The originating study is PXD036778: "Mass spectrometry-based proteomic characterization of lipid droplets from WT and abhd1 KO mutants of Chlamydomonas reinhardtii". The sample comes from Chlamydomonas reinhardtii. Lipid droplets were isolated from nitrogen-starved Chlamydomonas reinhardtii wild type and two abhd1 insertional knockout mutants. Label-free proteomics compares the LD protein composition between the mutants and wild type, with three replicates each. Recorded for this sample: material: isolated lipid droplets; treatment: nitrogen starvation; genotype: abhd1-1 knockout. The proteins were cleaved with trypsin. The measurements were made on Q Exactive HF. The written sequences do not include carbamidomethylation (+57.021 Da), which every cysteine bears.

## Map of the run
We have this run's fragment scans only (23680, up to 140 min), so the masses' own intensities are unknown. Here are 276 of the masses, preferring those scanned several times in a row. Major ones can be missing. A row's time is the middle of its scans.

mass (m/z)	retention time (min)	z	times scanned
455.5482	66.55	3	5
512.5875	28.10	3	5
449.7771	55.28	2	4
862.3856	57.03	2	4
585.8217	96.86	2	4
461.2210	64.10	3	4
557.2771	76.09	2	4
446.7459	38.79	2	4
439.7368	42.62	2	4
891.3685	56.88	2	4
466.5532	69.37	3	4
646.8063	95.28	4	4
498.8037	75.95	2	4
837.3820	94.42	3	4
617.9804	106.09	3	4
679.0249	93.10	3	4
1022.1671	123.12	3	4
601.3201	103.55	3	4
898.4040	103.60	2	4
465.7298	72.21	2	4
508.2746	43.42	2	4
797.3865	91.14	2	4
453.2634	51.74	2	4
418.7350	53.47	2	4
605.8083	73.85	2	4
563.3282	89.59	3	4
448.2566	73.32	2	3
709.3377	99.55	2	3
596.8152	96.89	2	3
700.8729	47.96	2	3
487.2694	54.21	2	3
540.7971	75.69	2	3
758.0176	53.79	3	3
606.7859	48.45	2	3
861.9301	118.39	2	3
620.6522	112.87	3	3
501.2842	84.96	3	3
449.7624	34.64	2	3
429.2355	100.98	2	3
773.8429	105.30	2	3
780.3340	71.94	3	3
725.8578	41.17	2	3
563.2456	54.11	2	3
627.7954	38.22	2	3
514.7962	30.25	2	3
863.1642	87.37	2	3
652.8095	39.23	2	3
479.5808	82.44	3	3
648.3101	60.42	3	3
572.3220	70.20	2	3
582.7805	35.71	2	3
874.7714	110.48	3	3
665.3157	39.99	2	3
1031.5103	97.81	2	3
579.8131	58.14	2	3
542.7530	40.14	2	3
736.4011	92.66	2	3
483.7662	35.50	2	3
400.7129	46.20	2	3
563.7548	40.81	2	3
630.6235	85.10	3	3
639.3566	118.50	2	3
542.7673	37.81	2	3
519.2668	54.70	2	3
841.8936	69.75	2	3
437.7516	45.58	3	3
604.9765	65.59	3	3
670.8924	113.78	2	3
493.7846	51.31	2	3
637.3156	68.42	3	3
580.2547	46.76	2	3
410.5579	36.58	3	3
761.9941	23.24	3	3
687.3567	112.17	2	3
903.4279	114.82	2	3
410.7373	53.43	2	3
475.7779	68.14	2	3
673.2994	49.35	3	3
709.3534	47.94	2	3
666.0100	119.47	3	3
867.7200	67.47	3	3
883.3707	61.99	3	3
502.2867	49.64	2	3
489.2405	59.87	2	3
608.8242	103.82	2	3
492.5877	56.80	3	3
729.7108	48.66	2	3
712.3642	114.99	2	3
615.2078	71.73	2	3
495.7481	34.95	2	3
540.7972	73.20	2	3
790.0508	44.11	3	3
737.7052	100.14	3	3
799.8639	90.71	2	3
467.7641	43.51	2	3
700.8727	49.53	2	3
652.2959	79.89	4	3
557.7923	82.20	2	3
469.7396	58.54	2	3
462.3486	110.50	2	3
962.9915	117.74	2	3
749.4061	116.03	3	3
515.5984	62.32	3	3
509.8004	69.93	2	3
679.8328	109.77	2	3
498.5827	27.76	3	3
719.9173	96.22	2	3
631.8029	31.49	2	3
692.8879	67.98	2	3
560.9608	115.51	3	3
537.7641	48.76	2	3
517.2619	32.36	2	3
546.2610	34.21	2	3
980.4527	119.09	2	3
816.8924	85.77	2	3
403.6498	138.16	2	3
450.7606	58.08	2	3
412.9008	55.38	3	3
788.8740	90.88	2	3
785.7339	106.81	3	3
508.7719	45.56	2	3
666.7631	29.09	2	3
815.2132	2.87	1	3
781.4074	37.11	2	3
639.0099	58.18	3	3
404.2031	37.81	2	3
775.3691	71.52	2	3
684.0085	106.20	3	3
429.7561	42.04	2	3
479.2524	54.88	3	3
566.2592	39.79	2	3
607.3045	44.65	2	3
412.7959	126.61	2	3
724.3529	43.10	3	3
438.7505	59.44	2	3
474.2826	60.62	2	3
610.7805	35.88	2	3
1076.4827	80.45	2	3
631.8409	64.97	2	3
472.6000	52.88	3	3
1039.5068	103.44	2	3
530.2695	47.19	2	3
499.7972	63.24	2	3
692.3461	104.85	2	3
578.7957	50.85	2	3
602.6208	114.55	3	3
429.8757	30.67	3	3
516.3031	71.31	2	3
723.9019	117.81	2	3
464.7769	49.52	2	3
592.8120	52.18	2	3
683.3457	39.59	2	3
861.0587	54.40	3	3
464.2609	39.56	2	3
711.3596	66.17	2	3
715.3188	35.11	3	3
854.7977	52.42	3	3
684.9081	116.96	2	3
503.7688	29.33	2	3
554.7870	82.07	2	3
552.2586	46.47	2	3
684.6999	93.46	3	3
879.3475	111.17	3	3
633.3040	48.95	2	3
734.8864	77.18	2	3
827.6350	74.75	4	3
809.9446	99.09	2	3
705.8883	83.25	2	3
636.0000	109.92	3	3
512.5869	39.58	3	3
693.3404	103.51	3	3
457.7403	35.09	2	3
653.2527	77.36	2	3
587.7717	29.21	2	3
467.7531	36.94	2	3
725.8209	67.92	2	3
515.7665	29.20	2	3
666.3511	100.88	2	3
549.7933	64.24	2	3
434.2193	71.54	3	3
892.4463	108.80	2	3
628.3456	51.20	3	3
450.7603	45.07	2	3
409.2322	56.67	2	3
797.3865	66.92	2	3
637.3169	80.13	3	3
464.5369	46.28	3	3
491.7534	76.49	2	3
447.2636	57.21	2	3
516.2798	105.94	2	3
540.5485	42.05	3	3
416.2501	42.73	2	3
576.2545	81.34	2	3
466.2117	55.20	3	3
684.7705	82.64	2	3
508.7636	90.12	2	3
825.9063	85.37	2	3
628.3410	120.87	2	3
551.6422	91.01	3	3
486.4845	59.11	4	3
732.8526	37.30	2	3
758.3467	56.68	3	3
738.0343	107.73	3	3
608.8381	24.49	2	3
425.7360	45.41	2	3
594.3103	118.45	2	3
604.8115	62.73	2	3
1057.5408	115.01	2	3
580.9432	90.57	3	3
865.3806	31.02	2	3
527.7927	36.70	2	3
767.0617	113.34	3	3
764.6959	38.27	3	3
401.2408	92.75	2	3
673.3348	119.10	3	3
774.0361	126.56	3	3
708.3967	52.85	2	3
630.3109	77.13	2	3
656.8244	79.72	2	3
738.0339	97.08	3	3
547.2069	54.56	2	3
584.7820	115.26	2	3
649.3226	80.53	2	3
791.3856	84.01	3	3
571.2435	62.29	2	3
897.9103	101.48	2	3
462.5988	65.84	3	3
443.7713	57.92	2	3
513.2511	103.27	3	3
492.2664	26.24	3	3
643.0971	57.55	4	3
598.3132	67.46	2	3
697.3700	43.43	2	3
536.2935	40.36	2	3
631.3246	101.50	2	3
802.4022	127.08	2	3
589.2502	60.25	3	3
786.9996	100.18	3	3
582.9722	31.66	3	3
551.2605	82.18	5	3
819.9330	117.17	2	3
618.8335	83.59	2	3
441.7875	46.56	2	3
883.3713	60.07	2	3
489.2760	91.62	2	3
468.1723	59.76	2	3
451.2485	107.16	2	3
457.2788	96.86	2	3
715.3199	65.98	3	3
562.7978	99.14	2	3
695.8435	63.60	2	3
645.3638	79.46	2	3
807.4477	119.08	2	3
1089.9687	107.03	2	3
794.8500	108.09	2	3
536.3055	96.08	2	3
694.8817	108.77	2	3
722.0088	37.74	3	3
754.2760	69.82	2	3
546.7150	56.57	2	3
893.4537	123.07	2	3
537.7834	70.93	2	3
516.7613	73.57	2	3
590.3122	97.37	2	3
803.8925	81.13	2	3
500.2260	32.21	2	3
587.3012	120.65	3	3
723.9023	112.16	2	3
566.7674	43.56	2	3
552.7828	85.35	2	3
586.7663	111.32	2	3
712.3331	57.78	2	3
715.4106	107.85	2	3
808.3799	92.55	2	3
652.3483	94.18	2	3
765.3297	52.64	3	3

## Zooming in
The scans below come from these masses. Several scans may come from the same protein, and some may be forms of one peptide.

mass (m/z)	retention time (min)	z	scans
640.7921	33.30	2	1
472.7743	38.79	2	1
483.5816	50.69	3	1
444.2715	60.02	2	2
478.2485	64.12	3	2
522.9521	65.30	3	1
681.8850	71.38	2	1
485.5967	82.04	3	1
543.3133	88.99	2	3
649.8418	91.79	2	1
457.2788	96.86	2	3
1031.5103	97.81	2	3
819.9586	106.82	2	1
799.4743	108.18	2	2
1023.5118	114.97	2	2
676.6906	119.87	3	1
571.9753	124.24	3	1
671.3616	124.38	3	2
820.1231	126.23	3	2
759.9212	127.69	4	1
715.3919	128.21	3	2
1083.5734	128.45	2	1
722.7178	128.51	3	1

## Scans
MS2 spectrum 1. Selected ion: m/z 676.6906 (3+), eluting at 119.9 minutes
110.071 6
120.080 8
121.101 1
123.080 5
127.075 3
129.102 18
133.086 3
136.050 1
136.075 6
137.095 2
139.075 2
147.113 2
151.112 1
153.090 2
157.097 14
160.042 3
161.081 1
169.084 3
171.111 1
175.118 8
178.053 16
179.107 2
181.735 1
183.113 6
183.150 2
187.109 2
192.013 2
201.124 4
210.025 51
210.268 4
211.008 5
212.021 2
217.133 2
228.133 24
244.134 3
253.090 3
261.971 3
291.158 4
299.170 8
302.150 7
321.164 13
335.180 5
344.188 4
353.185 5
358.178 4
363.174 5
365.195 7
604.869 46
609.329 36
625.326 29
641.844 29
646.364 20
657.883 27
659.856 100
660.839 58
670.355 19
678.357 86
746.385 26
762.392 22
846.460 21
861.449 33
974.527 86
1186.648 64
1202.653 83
Fragment ions: 175.118 = y1; 609.329 = y5; 762.392 = y6; 861.449 = y7; 974.527 = y8; 1202.653 = y10; 670.355 = y11++; 157.097 = b2; 228.133 = b3; 299.170 = b4; 161.081 = y2-NH3++; 129.102 = a2; 110.071 = immonium H; 120.080 = immonium F; 136.075 = immonium Y
Peptide matches:
#1 GVAAFTAAHDLLVH[Oxidation]SALYR (confidence 65%)
#2 something unlisted (confidence 35%)
From: Uncharacterized protein (CHLRE_09g405500v5, A0A2K3DF70), if the peptide is right

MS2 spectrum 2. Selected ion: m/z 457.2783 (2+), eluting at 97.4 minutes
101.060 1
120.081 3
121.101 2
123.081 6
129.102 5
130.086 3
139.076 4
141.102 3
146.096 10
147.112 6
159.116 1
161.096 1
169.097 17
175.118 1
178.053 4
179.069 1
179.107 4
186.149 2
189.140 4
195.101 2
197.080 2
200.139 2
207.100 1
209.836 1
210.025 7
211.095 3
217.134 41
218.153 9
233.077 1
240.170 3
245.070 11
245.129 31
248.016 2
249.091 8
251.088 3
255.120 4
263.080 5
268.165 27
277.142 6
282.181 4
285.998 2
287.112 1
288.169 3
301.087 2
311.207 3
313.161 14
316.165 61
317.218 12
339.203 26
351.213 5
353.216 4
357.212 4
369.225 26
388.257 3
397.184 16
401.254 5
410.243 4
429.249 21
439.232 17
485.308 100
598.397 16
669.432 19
Fragment ions: 147.112 = y1; 218.153 = y2; 317.218 = y3; 388.257 = y4; 485.308 = y5; 598.397 = y6; 669.432 = y7; 245.129 = b2; 316.165 = b3; 429.249 = b4; 129.102 = y1-H2O; 130.086 = y1-NH3; 200.139 = y2-H2O; 146.096 = a1; 217.134 = a2; 288.169 = a3; 401.254 = a4; 141.102 = int PA-CO; 169.097 = int PA; 268.165 = int PAV; 282.181 = int AIP; 339.203 = int PAVA; 353.216 = int AAIP; 120.081 = immonium F
Peptide matches:
#1 [Delta:H(2)C(2)]-FAAIPAVAK (confidence 90%)
From: Uncharacterized protein (CHLRE_09g405500v5, A0A2K3DF70)

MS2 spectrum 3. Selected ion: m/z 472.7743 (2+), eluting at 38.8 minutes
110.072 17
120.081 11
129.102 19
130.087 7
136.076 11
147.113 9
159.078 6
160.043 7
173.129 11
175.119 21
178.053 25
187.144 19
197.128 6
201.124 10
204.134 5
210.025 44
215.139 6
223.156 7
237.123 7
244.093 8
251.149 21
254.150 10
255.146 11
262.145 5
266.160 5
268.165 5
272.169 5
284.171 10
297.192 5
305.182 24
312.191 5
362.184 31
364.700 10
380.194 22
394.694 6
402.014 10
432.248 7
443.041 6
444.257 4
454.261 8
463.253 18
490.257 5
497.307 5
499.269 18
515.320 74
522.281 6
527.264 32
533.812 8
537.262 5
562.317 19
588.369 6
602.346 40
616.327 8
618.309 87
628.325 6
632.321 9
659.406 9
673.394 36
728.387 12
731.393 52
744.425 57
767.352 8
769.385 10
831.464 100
Fragment ions: 147.113 = y1; 204.134 = y2; 305.182 = y3; 515.320 = y5; 602.346 = y6; 673.394 = y7; 744.425 = y8; 831.464 = y9; 201.124 = b2; 129.102 = y1-H2O; 130.087 = y1-NH3; 497.307 = y5-H2O; 254.150 = b3-H2O; 173.129 = a2; 312.191 = int PLT
Peptide matches:
#1 LSAASPLTGK (confidence 99%)
From: Uncharacterized protein (CHLRE_09g405500v5, A0A2K3DF70)

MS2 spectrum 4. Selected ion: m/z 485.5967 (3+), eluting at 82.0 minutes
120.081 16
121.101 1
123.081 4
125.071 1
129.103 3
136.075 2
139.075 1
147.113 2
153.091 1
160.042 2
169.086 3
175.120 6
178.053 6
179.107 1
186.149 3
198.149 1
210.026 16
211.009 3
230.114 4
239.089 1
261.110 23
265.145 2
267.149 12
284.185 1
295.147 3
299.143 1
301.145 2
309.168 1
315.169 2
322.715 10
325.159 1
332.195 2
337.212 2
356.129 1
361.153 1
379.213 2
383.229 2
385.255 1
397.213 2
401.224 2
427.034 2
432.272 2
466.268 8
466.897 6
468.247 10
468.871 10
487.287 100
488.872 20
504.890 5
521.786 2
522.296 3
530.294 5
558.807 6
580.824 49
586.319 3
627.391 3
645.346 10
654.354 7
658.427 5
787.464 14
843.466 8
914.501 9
Fragment ions: 175.120 = y1; 322.715 = y5++; 466.268 = y8++; 530.294 = y9++; 580.824 = y10++; 654.354 = y11++; 295.147 = b2; 401.224 = y3-NH3; 627.391 = y5-NH3; 843.466 = y7-NH3; 914.501 = y8-NH3; 521.786 = y9-NH3++; 645.346 = y11-H2O++; 267.149 = a2; 120.081 = immonium F
Peptide matches:
#1 FFTQATDIISRR (confidence 99%)
From: Photosystem I reaction center subunit VI, chloroplastic (PSAH, P13352)

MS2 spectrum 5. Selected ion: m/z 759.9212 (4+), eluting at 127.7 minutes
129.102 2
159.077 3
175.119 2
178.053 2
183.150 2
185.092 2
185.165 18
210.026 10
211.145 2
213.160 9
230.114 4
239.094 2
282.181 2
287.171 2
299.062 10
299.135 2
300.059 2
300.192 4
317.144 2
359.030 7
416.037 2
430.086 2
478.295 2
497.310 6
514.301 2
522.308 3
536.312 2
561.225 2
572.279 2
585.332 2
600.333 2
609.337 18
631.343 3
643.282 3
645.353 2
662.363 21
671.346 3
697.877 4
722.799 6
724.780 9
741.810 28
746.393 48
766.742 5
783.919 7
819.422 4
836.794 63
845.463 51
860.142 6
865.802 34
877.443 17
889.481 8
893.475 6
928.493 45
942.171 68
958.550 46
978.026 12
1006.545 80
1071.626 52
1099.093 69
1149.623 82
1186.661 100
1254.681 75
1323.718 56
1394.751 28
Fragment ions: 175.119 = y1; 522.308 = y4; 609.337 = y5; 746.393 = y6; 845.463 = y7; 958.550 = y8; 1071.626 = y9; 536.312 = y9++; 1186.661 = y10; 1323.718 = y11; 662.363 = y11++; 1394.751 = y12; 697.877 = y12++; 783.919 = y14++; 928.493 = y17++; 978.026 = y18++; 1006.545 = y19++; 1099.093 = y21++; 1149.623 = y22++; 766.742 = y22+++; 1254.681 = y24++; 836.794 = y24+++; 865.802 = y25+++; 889.481 = y26+++; 942.171 = y28+++; 213.160 = b2; 300.192 = b3; 282.181 = b3-H2O; 185.165 = a2; 159.077 = int SA; 183.150 = int PL-CO; 185.092 = int SP; 211.145 = int PL; 230.114 = int SAA; 287.171 = int TGK; 317.144 = int SAAS; 497.310 = int PLTGK
Peptide matches:
#1 VLSAASPLTGKGVAAFTAAHDLLVHSALYR (confidence 99%)
From: Uncharacterized protein (CHLRE_09g405500v5, A0A2K3DF70)

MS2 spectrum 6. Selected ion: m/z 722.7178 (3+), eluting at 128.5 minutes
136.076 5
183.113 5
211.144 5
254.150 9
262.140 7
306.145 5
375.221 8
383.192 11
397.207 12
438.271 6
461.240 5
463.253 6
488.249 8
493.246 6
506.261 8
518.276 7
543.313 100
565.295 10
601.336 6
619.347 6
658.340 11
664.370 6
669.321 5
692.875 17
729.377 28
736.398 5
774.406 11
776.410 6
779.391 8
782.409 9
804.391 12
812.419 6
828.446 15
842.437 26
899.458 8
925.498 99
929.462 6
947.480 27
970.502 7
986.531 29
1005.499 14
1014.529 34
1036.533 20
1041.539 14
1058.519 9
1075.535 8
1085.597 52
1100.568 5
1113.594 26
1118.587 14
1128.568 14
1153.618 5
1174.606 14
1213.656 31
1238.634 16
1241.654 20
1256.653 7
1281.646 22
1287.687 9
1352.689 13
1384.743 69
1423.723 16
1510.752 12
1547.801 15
Fragment ions: -
Peptide matches: unknown

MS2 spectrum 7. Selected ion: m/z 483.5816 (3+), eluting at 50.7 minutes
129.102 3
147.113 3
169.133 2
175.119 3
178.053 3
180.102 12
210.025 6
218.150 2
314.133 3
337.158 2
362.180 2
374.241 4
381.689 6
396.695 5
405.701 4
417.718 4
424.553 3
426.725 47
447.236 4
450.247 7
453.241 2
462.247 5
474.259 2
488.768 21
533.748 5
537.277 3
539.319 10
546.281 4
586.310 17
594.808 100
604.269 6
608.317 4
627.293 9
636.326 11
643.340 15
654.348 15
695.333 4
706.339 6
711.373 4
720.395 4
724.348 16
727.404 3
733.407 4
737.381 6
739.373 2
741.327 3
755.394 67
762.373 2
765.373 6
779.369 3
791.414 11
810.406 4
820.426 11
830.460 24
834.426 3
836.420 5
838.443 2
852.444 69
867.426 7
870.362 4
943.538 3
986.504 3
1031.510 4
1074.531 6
Fragment ions: 175.119 = y1; 450.247 = y4; 820.426 = y7; 488.768 = y8++; 546.281 = y9++; 594.808 = y10++; 362.180 = y3-NH3; 1074.531 = y9-NH3; 537.277 = y9-H2O++; 741.327 = b6-NH3; 462.247 = p-CH4SO+++; 739.373 = int PDREQI
Peptide matches:
#1 LM[Oxidation]PDREQIAGFR (confidence 99%)
From: SPX domain-containing protein (CHLRE_09g402775v5, A0A2K3DF66)

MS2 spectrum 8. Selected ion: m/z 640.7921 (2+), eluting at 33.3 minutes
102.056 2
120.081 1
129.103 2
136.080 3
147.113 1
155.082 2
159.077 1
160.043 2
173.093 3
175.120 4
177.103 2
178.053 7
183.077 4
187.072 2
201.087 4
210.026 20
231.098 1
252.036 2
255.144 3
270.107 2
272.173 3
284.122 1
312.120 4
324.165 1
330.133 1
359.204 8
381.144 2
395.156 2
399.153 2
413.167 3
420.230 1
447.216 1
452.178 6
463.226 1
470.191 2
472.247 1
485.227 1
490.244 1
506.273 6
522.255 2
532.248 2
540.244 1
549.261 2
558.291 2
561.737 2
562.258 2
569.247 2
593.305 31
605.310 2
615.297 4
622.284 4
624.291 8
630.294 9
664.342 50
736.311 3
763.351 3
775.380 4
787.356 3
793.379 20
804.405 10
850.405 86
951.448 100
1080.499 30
Fragment ions: 175.120 = y1; 272.173 = y2; 359.204 = y3; 506.273 = y4; 593.305 = y5; 664.342 = y6; 793.379 = y7; 850.405 = y8; 951.448 = y9; 1080.499 = y10; 201.087 = b2; 330.133 = b3; 255.144 = y2-NH3; 324.165 = y6-NH3++; 775.380 = y7-H2O; 183.077 = b2-H2O; 312.120 = b3-H2O; 413.167 = b4-H2O; 470.191 = b5-H2O; 102.056 = a1; 173.093 = a2; 159.077 = int TG; 187.072 = int GE; 231.098 = int ET; 120.081 = immonium F
Peptide matches:
#1 EAETGEASFSPR (confidence 99%)
From: SPX domain-containing protein (CHLRE_09g402775v5, A0A2K3DF66)

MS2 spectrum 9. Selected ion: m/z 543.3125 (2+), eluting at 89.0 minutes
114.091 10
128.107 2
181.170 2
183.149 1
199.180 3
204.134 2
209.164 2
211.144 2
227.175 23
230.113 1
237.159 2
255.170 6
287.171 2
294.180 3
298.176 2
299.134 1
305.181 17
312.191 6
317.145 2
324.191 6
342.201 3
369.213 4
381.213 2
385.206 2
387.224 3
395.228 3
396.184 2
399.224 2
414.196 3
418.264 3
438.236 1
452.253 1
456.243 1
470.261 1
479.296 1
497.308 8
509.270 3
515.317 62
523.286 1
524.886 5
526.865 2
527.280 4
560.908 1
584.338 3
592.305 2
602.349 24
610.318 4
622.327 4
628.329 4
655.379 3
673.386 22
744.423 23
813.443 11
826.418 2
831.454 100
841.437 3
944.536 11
Compared with scan 3, this peptide measures about 141.08 Da heavier. The peaks in common include that scan's y2, y3, y5, y6, y7, y8 and y9. Shifted by that mass: that scan's b2 to 342.201 (b3 here).
Fragment ions: 204.134 = y2; 305.181 = y3; 418.264 = y4; 515.317 = y5; 602.349 = y6; 673.386 = y7; 744.423 = y8; 831.454 = y9; 944.536 = y10; 255.170 = b2; 342.201 = b3; 287.171 = y3-H2O; 497.308 = y5-H2O; 584.338 = y6-H2O; 655.379 = y7-H2O; 813.443 = y9-H2O; 237.159 = b2-H2O; 324.191 = b3-H2O; 395.228 = b4-H2O; 114.091 = a1; 227.175 = a2; 183.149 = int PL-CO; 211.144 = int PL; 230.113 = int SAA; 294.180 = int PLT-H2O; 298.176 = int SPL; 312.191 = int PLT; 317.145 = int SAAS; 369.213 = int ASPL; 399.224 = int SPLT
Peptide matches:
#1 [Acetyl]-VLSAASPLTGK (confidence 85%)
#2 something unlisted (confidence 15%)
From: Uncharacterized protein (CHLRE_09g405500v5, A0A2K3DF70)

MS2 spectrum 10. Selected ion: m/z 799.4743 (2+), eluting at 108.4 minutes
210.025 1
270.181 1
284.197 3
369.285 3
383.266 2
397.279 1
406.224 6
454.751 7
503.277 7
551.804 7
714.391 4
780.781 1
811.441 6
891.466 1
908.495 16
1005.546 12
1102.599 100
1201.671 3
Fragment ions: 714.391 = y8; 811.441 = y9; 406.224 = y9++; 908.495 = y10; 454.751 = y10++; 1005.546 = y11; 503.277 = y11++; 1102.599 = y12; 551.804 = y12++; 1201.671 = y13; 284.197 = b3; 397.279 = b4; 891.466 = y10-NH3; 369.285 = a4; 270.181 = int GLV; 383.266 = int LGLV
Peptide matches:
#1 LLGLVPPPPPAGGGSLR (confidence 90%)
From: SPX domain-containing protein (CHLRE_09g402775v5, A0A2K3DF66)

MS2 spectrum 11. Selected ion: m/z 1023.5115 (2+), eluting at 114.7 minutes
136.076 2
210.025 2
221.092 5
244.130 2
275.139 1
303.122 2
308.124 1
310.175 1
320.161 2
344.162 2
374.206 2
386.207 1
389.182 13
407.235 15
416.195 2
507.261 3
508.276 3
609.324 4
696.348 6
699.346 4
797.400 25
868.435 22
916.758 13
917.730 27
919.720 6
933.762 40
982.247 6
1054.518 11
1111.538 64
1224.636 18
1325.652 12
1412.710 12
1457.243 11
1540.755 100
Fragment ions: 310.175 = y2; 407.235 = y3; 508.276 = y4; 609.324 = y5; 696.348 = y6; 797.400 = y7; 868.435 = y8; 1054.518 = y9; 1111.538 = y10; 1224.636 = y11; 1325.652 = y12; 1412.710 = y13; 1540.755 = y15; 221.092 = b2; 320.161 = b3; 389.182 = b4-H2O; 244.130 = int GVS; 416.195 = int GWAT; 136.076 = immonium Y
Peptide matches:
#1 YGVSVGASTLGWATSTTPYK (confidence 99%)
From: Uncharacterized protein (CHLRE_09g405500v5, A0A2K3DF70)

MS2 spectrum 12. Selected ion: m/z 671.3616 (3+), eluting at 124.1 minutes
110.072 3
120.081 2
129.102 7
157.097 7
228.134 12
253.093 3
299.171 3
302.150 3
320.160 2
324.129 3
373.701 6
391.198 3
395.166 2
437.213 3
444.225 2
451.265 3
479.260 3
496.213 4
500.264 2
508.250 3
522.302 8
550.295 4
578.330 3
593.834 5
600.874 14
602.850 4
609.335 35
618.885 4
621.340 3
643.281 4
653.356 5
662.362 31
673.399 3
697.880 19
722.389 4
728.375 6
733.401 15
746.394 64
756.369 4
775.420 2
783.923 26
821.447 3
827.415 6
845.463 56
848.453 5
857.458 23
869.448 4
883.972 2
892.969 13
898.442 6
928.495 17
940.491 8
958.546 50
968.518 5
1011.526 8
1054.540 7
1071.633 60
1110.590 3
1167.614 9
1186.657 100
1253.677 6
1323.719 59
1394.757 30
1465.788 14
Compared with scan 5, this peptide measures about 1024.59 Da lighter. Recurring here: scan 5's y9, y10, y11, y11++, y12, y12++, y14++ and y17++.
Fragment ions: 451.265 = y3; 522.302 = y4; 609.335 = y5; 746.394 = y6; 373.701 = y6++; 845.463 = y7; 958.546 = y8; 1071.633 = y9; 1186.657 = y10; 593.834 = y10++; 1323.719 = y11; 662.362 = y11++; 1394.757 = y12; 697.880 = y12++; 1465.788 = y13; 733.401 = y13++; 783.923 = y14++; 857.458 = y15++; 892.969 = y16++; 928.495 = y17++; 157.097 = b2; 228.134 = b3; 299.171 = b4; 1054.540 = b11; 1167.614 = b12; 653.356 = y11-H2O++; 848.453 = y15-H2O++; 883.972 = y16-H2O++; 129.102 = a2; 253.093 = int HD; 302.150 = int AFT-H2O; 320.160 = int AFT; 324.129 = int AHD; 391.198 = int AAFT; 395.166 = int AAHD; 437.213 = int AHDL; 479.260 = int HDLL; 110.072 = immonium H; 120.081 = immonium F
Peptide matches:
#1 GVAAFTAAHDLLVHSALYR (confidence 99%)
From: Uncharacterized protein (CHLRE_09g405500v5, A0A2K3DF70)

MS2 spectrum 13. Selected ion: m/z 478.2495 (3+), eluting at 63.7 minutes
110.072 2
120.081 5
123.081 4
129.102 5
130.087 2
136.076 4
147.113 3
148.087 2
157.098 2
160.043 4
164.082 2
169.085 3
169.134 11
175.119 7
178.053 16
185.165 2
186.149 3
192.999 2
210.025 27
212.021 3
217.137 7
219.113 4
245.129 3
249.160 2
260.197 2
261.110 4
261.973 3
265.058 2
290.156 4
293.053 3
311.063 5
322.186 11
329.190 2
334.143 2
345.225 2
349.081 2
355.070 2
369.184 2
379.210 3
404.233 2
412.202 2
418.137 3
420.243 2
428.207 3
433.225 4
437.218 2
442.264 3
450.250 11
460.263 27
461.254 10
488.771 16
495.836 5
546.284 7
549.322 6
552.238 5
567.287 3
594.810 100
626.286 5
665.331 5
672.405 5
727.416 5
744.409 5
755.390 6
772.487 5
Against scan 7, the neutral mass is about 16.00 Da lighter. Recurring here: that scan's y1, y4, y8++, y9++ and y10++.
Fragment ions: 175.119 = y1; 322.186 = y2; 379.210 = y3; 450.250 = y4; 488.771 = y8++; 546.284 = y9++; 594.810 = y10++; 245.129 = b2; 433.225 = y4-NH3; 217.137 = a2; 626.286 = int PDREQ; 120.081 = immonium F
Peptide matches:
#1 LMPDREQIAGFR (confidence 99%)
From: SPX domain-containing protein (CHLRE_09g402775v5, A0A2K3DF66)

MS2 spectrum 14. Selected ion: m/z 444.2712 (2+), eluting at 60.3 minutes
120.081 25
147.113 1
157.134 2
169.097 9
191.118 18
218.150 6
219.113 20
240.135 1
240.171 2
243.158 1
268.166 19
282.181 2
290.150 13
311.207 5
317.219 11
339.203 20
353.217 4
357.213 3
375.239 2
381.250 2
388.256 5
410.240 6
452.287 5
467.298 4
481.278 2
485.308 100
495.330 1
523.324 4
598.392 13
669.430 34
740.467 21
Compared with scan 2, this peptide measures about 26.01 Da lighter. Recurring here: scan 2's y1, y2, y3, y4, y5, y6 and y7. Shifted by that mass: that scan's b2 to 219.113, b3 to 290.150.
Fragment ions: 147.113 = y1; 218.150 = y2; 317.219 = y3; 388.256 = y4; 485.308 = y5; 243.158 = y5++; 598.392 = y6; 669.430 = y7; 740.467 = y8; 219.113 = b2; 290.150 = b3; 191.118 = a2; 169.097 = int PA; 268.166 = int PAV; 282.181 = int AIP; 339.203 = int PAVA; 353.217 = int AAIP; 381.250 = int IPAV; 120.081 = immonium F
Peptide matches:
#1 FAAIPAVAK (confidence 99%)
From: Uncharacterized protein (CHLRE_09g405500v5, A0A2K3DF70)

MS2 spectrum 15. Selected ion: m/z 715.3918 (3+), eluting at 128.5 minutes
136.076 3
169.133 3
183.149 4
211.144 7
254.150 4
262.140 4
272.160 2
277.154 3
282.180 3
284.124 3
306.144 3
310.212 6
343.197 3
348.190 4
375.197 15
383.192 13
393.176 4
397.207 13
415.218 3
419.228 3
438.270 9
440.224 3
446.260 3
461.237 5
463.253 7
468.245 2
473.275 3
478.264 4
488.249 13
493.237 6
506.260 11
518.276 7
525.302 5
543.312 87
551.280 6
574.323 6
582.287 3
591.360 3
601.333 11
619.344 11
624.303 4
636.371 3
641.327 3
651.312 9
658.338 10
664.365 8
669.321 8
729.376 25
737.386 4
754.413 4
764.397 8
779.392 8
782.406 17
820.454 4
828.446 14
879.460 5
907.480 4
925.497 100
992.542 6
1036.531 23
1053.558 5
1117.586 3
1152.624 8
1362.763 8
Fragment ions: 262.140 = y2; 446.260 = y4; 543.312 = y5; 658.338 = y6; 729.376 = y7; 828.446 = y8; 925.497 = y9; 463.253 = y9++; 1053.558 = y10; 1152.624 = y11; 1362.763 = y13; 272.160 = b3; 343.197 = b4; 506.260 = b5; 619.344 = b6; 782.406 = b7; 879.460 = b8; 992.542 = b9; 525.302 = y5-H2O; 907.480 = y9-H2O; 1036.531 = y10-NH3; 518.276 = y10-H2O++; 754.413 = y14-H2O++; 254.150 = b3-H2O; 488.249 = b5-H2O; 601.333 = b6-H2O; 764.397 = b7-H2O; 478.264 = a5; 183.149 = int PL-CO; 211.144 = int PL; 277.154 = int YL; 282.180 = int PAL; 284.124 = int ADP; 306.144 = int AAY; 310.212 = int PLV; 348.190 = int AYL; 383.192 = int PVAD; 393.176 = int SAAY; 397.207 = int DPAL; 419.228 = int AAYL; 438.270 = int PLVQ; 473.275 = int YPLV; 551.280 = int PVADPA; 136.076 = immonium Y
Peptide matches:
#1 LSAAYLYPLVQPVADPALDK (confidence 99%)
From: Uncharacterized protein (CHLRE_09g405500v5, A0A2K3DF70)

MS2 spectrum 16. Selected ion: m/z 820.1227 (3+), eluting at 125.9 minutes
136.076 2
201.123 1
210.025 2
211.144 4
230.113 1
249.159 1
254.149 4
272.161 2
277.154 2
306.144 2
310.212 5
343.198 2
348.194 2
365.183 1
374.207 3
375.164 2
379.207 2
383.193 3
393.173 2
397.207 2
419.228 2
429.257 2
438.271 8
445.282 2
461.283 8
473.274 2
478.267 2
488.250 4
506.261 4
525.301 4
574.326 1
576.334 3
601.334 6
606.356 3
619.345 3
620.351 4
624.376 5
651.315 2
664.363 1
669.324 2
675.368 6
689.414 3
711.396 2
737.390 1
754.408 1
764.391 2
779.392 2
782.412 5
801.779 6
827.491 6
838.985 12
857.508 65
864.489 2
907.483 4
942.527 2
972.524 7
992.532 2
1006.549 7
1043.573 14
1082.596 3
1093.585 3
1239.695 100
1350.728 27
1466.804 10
Fragment ions: 201.123 = b2; 272.161 = b3; 343.198 = b4; 506.261 = b5; 619.345 = b6; 782.412 = b7; 675.368 = y12-NH3++; 254.149 = b3-H2O; 488.250 = b5-H2O; 601.334 = b6-H2O; 764.391 = b7-H2O; 478.267 = a5; 136.076 = immonium Y; 620.351 = b6 isotope
Peptide matches:
#1 LSAAYLYPLVQ[Deamidated]PVADPALDKRR picked at isotope +1 (confidence 70%)
#2 LSAAYLYPLVQPVADPALDKRR picked at isotope +2 (confidence 5%)
#3 something unlisted (confidence 25%)
From: Uncharacterized protein (CHLRE_09g405500v5, A0A2K3DF70), if the peptide is right

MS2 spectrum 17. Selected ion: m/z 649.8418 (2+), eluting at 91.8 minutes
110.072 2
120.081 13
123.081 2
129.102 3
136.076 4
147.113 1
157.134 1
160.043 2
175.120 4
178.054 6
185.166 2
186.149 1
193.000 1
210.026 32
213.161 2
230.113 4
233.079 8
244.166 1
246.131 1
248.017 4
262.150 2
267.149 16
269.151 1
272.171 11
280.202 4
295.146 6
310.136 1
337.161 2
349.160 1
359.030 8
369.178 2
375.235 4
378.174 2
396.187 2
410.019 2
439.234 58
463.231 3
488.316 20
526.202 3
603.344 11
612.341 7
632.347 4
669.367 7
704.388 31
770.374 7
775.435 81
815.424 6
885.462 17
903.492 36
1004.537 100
Fragment ions: 175.120 = y1; 262.150 = y2; 375.235 = y3; 488.316 = y4; 603.344 = y5; 704.388 = y6; 775.435 = y7; 903.492 = y8; 1004.537 = y9; 295.146 = b2; 396.187 = b3; 885.462 = y8-H2O; 378.174 = b3-H2O; 267.149 = a2; 230.113 = int TQ; 120.081 = immonium F
Peptide matches:
#1 FFTQATDIISR (confidence 99%)
From: Photosystem I reaction center subunit VI, chloroplastic (PSAH, P13352)

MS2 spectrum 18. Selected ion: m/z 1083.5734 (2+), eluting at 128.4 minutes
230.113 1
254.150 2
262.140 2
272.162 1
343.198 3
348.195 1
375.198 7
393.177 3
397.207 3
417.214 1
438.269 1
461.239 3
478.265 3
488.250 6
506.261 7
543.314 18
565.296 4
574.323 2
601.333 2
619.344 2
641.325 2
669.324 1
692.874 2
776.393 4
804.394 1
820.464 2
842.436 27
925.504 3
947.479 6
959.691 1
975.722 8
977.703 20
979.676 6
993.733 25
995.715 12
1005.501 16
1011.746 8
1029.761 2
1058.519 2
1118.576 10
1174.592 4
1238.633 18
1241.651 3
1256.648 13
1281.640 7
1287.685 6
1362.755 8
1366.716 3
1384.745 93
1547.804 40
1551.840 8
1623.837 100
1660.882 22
Compared with scan 15, this peptide measures about 21.98 Da heavier. Recurring here: that scan's b3, b4, b5, b6, y2 and y5. Moved by the same mass: scan 15's y9 to 947.479, y13 to 1384.745.
Fragment ions: 262.140 = y2; 543.314 = y5; 947.479 = y9; 1287.685 = y12; 1384.745 = y13; 692.874 = y13++; 1547.804 = y14; 1660.882 = y15; 272.162 = b3; 343.198 = b4; 506.261 = b5; 619.344 = b6; 1623.837 = b15; 1058.519 = y10-NH3; 254.150 = b3-H2O; 488.250 = b5-H2O; 601.333 = b6-H2O; 478.265 = a5; 230.113 = int SAA; 393.177 = int SAAY; 397.207 = int PALD; 438.269 = int PLVQ
Peptide matches:
#1 LSAAYLYPLVQPVADPALDK plus a sodium ion in place of a proton (+21.982 Da), site not determined (confidence 90%)
From: Uncharacterized protein (CHLRE_09g405500v5, A0A2K3DF70)

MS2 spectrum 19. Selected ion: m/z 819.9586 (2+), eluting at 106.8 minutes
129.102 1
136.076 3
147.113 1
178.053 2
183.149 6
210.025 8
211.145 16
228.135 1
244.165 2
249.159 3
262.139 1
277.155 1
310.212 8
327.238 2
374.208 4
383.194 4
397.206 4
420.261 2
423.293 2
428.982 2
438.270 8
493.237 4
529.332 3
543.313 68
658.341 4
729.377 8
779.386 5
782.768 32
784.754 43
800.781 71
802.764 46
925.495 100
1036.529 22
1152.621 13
Compared with scan 15, the neutral mass is about 505.25 Da lighter. Recurring here: that scan's y2, y5, y6, y7, y9 and y11. Moved by the same mass: scan 15's b7 to 277.155 (b2 here), b8 to 374.208 (b3 here).
Fragment ions: 147.113 = y1; 262.139 = y2; 543.313 = y5; 658.341 = y6; 729.377 = y7; 925.495 = y9; 1152.621 = y11; 277.155 = b2; 374.208 = b3; 129.102 = y1-H2O; 1036.529 = y10-NH3; 249.159 = a2; 183.149 = int PL-CO; 211.145 = int PL; 228.135 = int VQ; 310.212 = int PLV; 383.194 = int PVAD; 397.206 = int DPAL; 438.270 = int PLVQ; 136.076 = immonium Y
Peptide matches:
#1 LYPLVQPVADPALDK (confidence 99%)
From: Uncharacterized protein (CHLRE_09g405500v5, A0A2K3DF70)

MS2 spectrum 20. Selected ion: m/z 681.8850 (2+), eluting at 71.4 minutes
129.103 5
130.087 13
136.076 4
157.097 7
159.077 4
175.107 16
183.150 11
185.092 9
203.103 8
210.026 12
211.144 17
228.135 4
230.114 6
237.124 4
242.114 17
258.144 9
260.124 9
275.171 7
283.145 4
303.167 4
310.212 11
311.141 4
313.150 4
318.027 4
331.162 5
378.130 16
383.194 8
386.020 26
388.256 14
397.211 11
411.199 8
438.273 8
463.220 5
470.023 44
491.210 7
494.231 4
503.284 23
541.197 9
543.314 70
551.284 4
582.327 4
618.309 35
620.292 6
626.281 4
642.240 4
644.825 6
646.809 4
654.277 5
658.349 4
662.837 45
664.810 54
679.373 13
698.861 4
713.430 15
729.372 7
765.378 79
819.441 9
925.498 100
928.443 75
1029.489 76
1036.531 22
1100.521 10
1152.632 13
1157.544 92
Compared with scan 19, this peptide measures about 276.15 Da lighter. Recurring here: scan 19's y5, y6, y7, y9 and y11.
Fragment ions: 543.314 = y5; 658.349 = y6; 729.372 = y7; 925.498 = y9; 1152.632 = y11; 211.144 = b2; 310.212 = b3; 438.273 = b4; 129.103 = y1-H2O; 130.087 = y1-NH3; 1036.531 = y10-NH3; 183.150 = a2; 383.194 = int PVAD; 397.211 = int DPAL; 551.284 = int PVADPA
Peptide matches:
#1 PLVQPVADPALDK (confidence 99%)
From: Uncharacterized protein (CHLRE_09g405500v5, A0A2K3DF70)

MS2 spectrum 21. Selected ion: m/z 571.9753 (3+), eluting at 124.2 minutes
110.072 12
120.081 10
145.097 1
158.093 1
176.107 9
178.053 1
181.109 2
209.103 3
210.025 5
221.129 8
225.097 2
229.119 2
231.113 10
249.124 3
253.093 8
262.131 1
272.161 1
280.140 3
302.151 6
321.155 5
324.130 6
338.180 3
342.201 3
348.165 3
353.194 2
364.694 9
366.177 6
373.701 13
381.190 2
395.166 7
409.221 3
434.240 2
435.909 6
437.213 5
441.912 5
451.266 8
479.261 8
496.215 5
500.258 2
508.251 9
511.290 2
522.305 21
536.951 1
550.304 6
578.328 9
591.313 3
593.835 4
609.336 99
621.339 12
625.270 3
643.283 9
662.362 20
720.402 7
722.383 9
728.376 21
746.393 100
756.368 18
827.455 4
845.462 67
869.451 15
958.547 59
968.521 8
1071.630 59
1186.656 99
Against scan 12, the neutral mass is about 298.16 Da lighter. Recurring here: that scan's y6, y6++, y7, y8, y9, y10, y10++ and y11++. Moved by the same mass: scan 12's b11 to 756.368 (b7 here), b12 to 869.451 (b8 here).
Fragment ions: 338.180 = y2; 451.266 = y3; 522.305 = y4; 609.336 = y5; 746.393 = y6; 373.701 = y6++; 845.462 = y7; 958.547 = y8; 1071.630 = y9; 1186.656 = y10; 593.835 = y10++; 662.362 = y11++; 249.124 = b2; 643.283 = b6; 756.368 = b7; 869.451 = b8; 968.521 = b9; 158.093 = y1-NH3; 321.155 = y2-NH3; 434.240 = y3-NH3; 728.376 = y6-H2O; 364.694 = y6-H2O++; 827.455 = y7-H2O; 231.113 = b2-H2O; 302.151 = b3-H2O; 625.270 = b6-H2O; 221.129 = a2; 181.109 = int AH-CO; 209.103 = int AH; 225.097 = int HS; 229.119 = int DL; 253.093 = int HD; 272.161 = int SAL; 280.140 = int AAH; 324.130 = int AHD; 342.201 = int DLL; 366.177 = int HDL; 381.190 = int TAAH; 395.166 = int AAHD; 409.221 = int HSAL; 437.213 = int AHDL; 479.261 = int HDLL; 110.072 = immonium H; 120.081 = immonium F
Peptide matches:
#1 FTAAHDLLVHSALYR (confidence 99%)
From: Uncharacterized protein (CHLRE_09g405500v5, A0A2K3DF70)

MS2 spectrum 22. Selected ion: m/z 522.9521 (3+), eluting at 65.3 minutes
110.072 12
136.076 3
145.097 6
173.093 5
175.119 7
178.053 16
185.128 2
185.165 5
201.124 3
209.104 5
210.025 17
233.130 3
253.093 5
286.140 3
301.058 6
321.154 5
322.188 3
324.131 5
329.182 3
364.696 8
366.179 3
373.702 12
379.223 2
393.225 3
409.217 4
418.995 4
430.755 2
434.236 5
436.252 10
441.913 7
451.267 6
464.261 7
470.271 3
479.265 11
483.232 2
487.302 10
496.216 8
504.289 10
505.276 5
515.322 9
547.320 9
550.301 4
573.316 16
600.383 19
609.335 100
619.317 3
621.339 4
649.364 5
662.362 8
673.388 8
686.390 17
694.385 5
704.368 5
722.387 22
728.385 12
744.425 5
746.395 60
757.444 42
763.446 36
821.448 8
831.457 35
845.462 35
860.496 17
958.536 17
Relative to scan 21, this peptide measures about 147.07 Da lighter. Shared peaks include scan 21's y3, y5, y6, y6++, y7 and y11++. Moved by the same mass: that scan's b6 to 496.216 (b5 here), b8 to 722.387 (b7 here), b9 to 821.448 (b8 here).
Fragment ions: 175.119 = y1; 451.267 = y3; 609.335 = y5; 746.395 = y6; 373.702 = y6++; 845.462 = y7; 662.362 = y11++; 441.913 = y11+++; 173.093 = b2; 496.216 = b5; 722.387 = b7; 821.448 = b8; 321.154 = y2-NH3; 434.236 = y3-NH3; 505.276 = y4-NH3; 728.385 = y6-H2O; 364.696 = y6-H2O++; 704.368 = b7-H2O; 145.097 = a2; 694.385 = a7; 185.128 = int AL; 209.104 = int AH; 253.093 = int HD; 324.131 = int AHD; 366.179 = int HDL; 409.217 = int HSAL; 479.265 = int HDLL; 110.072 = immonium H; 136.076 = immonium Y
Peptide matches:
#1 TAAHDLLVHSALYR (confidence 99%)
From: Uncharacterized protein (CHLRE_09g405500v5, A0A2K3DF70)

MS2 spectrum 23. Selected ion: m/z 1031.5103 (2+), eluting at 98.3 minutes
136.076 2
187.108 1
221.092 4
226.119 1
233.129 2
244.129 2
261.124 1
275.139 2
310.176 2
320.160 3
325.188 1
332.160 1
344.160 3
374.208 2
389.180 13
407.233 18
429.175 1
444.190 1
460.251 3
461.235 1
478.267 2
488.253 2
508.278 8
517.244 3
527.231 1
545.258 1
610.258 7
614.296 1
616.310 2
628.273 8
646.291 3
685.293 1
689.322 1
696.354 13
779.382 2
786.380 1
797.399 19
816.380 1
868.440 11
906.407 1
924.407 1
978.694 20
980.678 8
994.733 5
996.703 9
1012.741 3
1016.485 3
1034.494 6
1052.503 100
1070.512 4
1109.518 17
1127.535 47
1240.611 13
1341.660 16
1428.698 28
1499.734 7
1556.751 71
Against scan 11, the neutral mass is about 16.00 Da heavier. Shared peaks include that scan's b2, b3, y2, y3, y4, y6, y7 and y8. Shifted by that mass: scan 11's y9 to 1070.512, y10 to 1127.535, y11 to 1240.611, y12 to 1341.660, y13 to 1428.698.
Fragment ions: 310.176 = y2; 407.233 = y3; 508.278 = y4; 696.354 = y6; 797.399 = y7; 868.440 = y8; 1070.512 = y9; 1127.535 = y10; 1240.611 = y11; 1341.660 = y12; 1428.698 = y13; 1499.734 = y14; 1556.751 = y15; 221.092 = b2; 320.160 = b3; 779.382 = y7-H2O; 1052.503 = y9-H2O; 1109.518 = y10-H2O; 389.180 = b4-H2O; 488.253 = b5-H2O; 616.310 = b7-H2O; 187.108 = int VS; 226.119 = int GVS-H2O; 233.129 = int PY-CO; 244.129 = int GVS; 261.124 = int PY; 136.076 = immonium Y
Peptide matches:
#1 YGVSVGASTLGW[Oxidation]ATSTTPYK (confidence 90%)
From: Uncharacterized protein (CHLRE_09g405500v5, A0A2K3DF70)

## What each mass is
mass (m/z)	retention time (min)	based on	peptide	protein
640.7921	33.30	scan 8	EAETGEASFSPR	SPX domain-containing protein (A0A2K3DF66)
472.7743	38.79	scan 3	LSAASPLTGK	Uncharacterized protein (A0A2K3DF70)
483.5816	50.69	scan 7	LM[Oxidation]PDREQIAGFR	SPX domain-containing protein (A0A2K3DF66)
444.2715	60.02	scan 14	FAAIPAVAK	Uncharacterized protein (A0A2K3DF70)
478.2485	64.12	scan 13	LMPDREQIAGFR	SPX domain-containing protein (A0A2K3DF66)
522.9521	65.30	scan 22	TAAHDLLVHSALYR	Uncharacterized protein (A0A2K3DF70)
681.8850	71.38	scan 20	PLVQPVADPALDK	Uncharacterized protein (A0A2K3DF70)
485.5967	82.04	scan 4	FFTQATDIISRR	PSAH
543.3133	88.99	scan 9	[Acetyl]-VLSAASPLTGK	Uncharacterized protein (A0A2K3DF70)
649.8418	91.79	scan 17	FFTQATDIISR	PSAH
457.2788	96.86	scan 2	[Delta:H(2)C(2)]-FAAIPAVAK	Uncharacterized protein (A0A2K3DF70)
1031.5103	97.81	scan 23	YGVSVGASTLGW[Oxidation]ATSTTPYK	Uncharacterized protein (A0A2K3DF70)
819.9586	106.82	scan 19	LYPLVQPVADPALDK	Uncharacterized protein (A0A2K3DF70)
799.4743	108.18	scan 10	LLGLVPPPPPAGGGSLR	SPX domain-containing protein (A0A2K3DF66)
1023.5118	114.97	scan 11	YGVSVGASTLGWATSTTPYK	Uncharacterized protein (A0A2K3DF70)
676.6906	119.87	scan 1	GVAAFTAAHDLLVH[Oxidation]SALYR (uncertain)	Uncharacterized protein (A0A2K3DF70), if the peptide is right
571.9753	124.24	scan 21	FTAAHDLLVHSALYR	Uncharacterized protein (A0A2K3DF70)
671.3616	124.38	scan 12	GVAAFTAAHDLLVHSALYR	Uncharacterized protein (A0A2K3DF70)
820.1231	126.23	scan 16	LSAAYLYPLVQ[Deamidated]PVADPALDKRR picked at isotope +1 (uncertain)	Uncharacterized protein (A0A2K3DF70), if the peptide is right
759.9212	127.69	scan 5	VLSAASPLTGKGVAAFTAAHDLLVHSALYR	Uncharacterized protein (A0A2K3DF70)
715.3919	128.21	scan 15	LSAAYLYPLVQPVADPALDK	Uncharacterized protein (A0A2K3DF70)
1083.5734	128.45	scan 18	LSAAYLYPLVQPVADPALDK, carrying a sodium ion in place of a proton (+21.982 Da) at an undetermined site	Uncharacterized protein (A0A2K3DF70)
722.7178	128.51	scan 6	unassigned	-

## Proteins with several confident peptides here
- Scans 2, 3, 5, 9, 11, 12, 14, 15, 18, 19, 20, 21, 22 and 23: 11 peptides of Uncharacterized protein (CHLRE_09g405500v5, A0A2K3DF70). These scans cover residues 168-246 of its 255 residues. Scans 1 and 16 may belong here too.
- Scans 4 and 17: 2 peptides of Photosystem I reaction center subunit VI, chloroplastic (PSAH, P13352). These scans cover residues 69-80 of its 130 residues.
- Scans 7, 8, 10 and 13: 3 peptides of SPX domain-containing protein (CHLRE_09g402775v5, A0A2K3DF66). These scans cover residues 35-46, 570-581 and 607-623 of its 778 residues.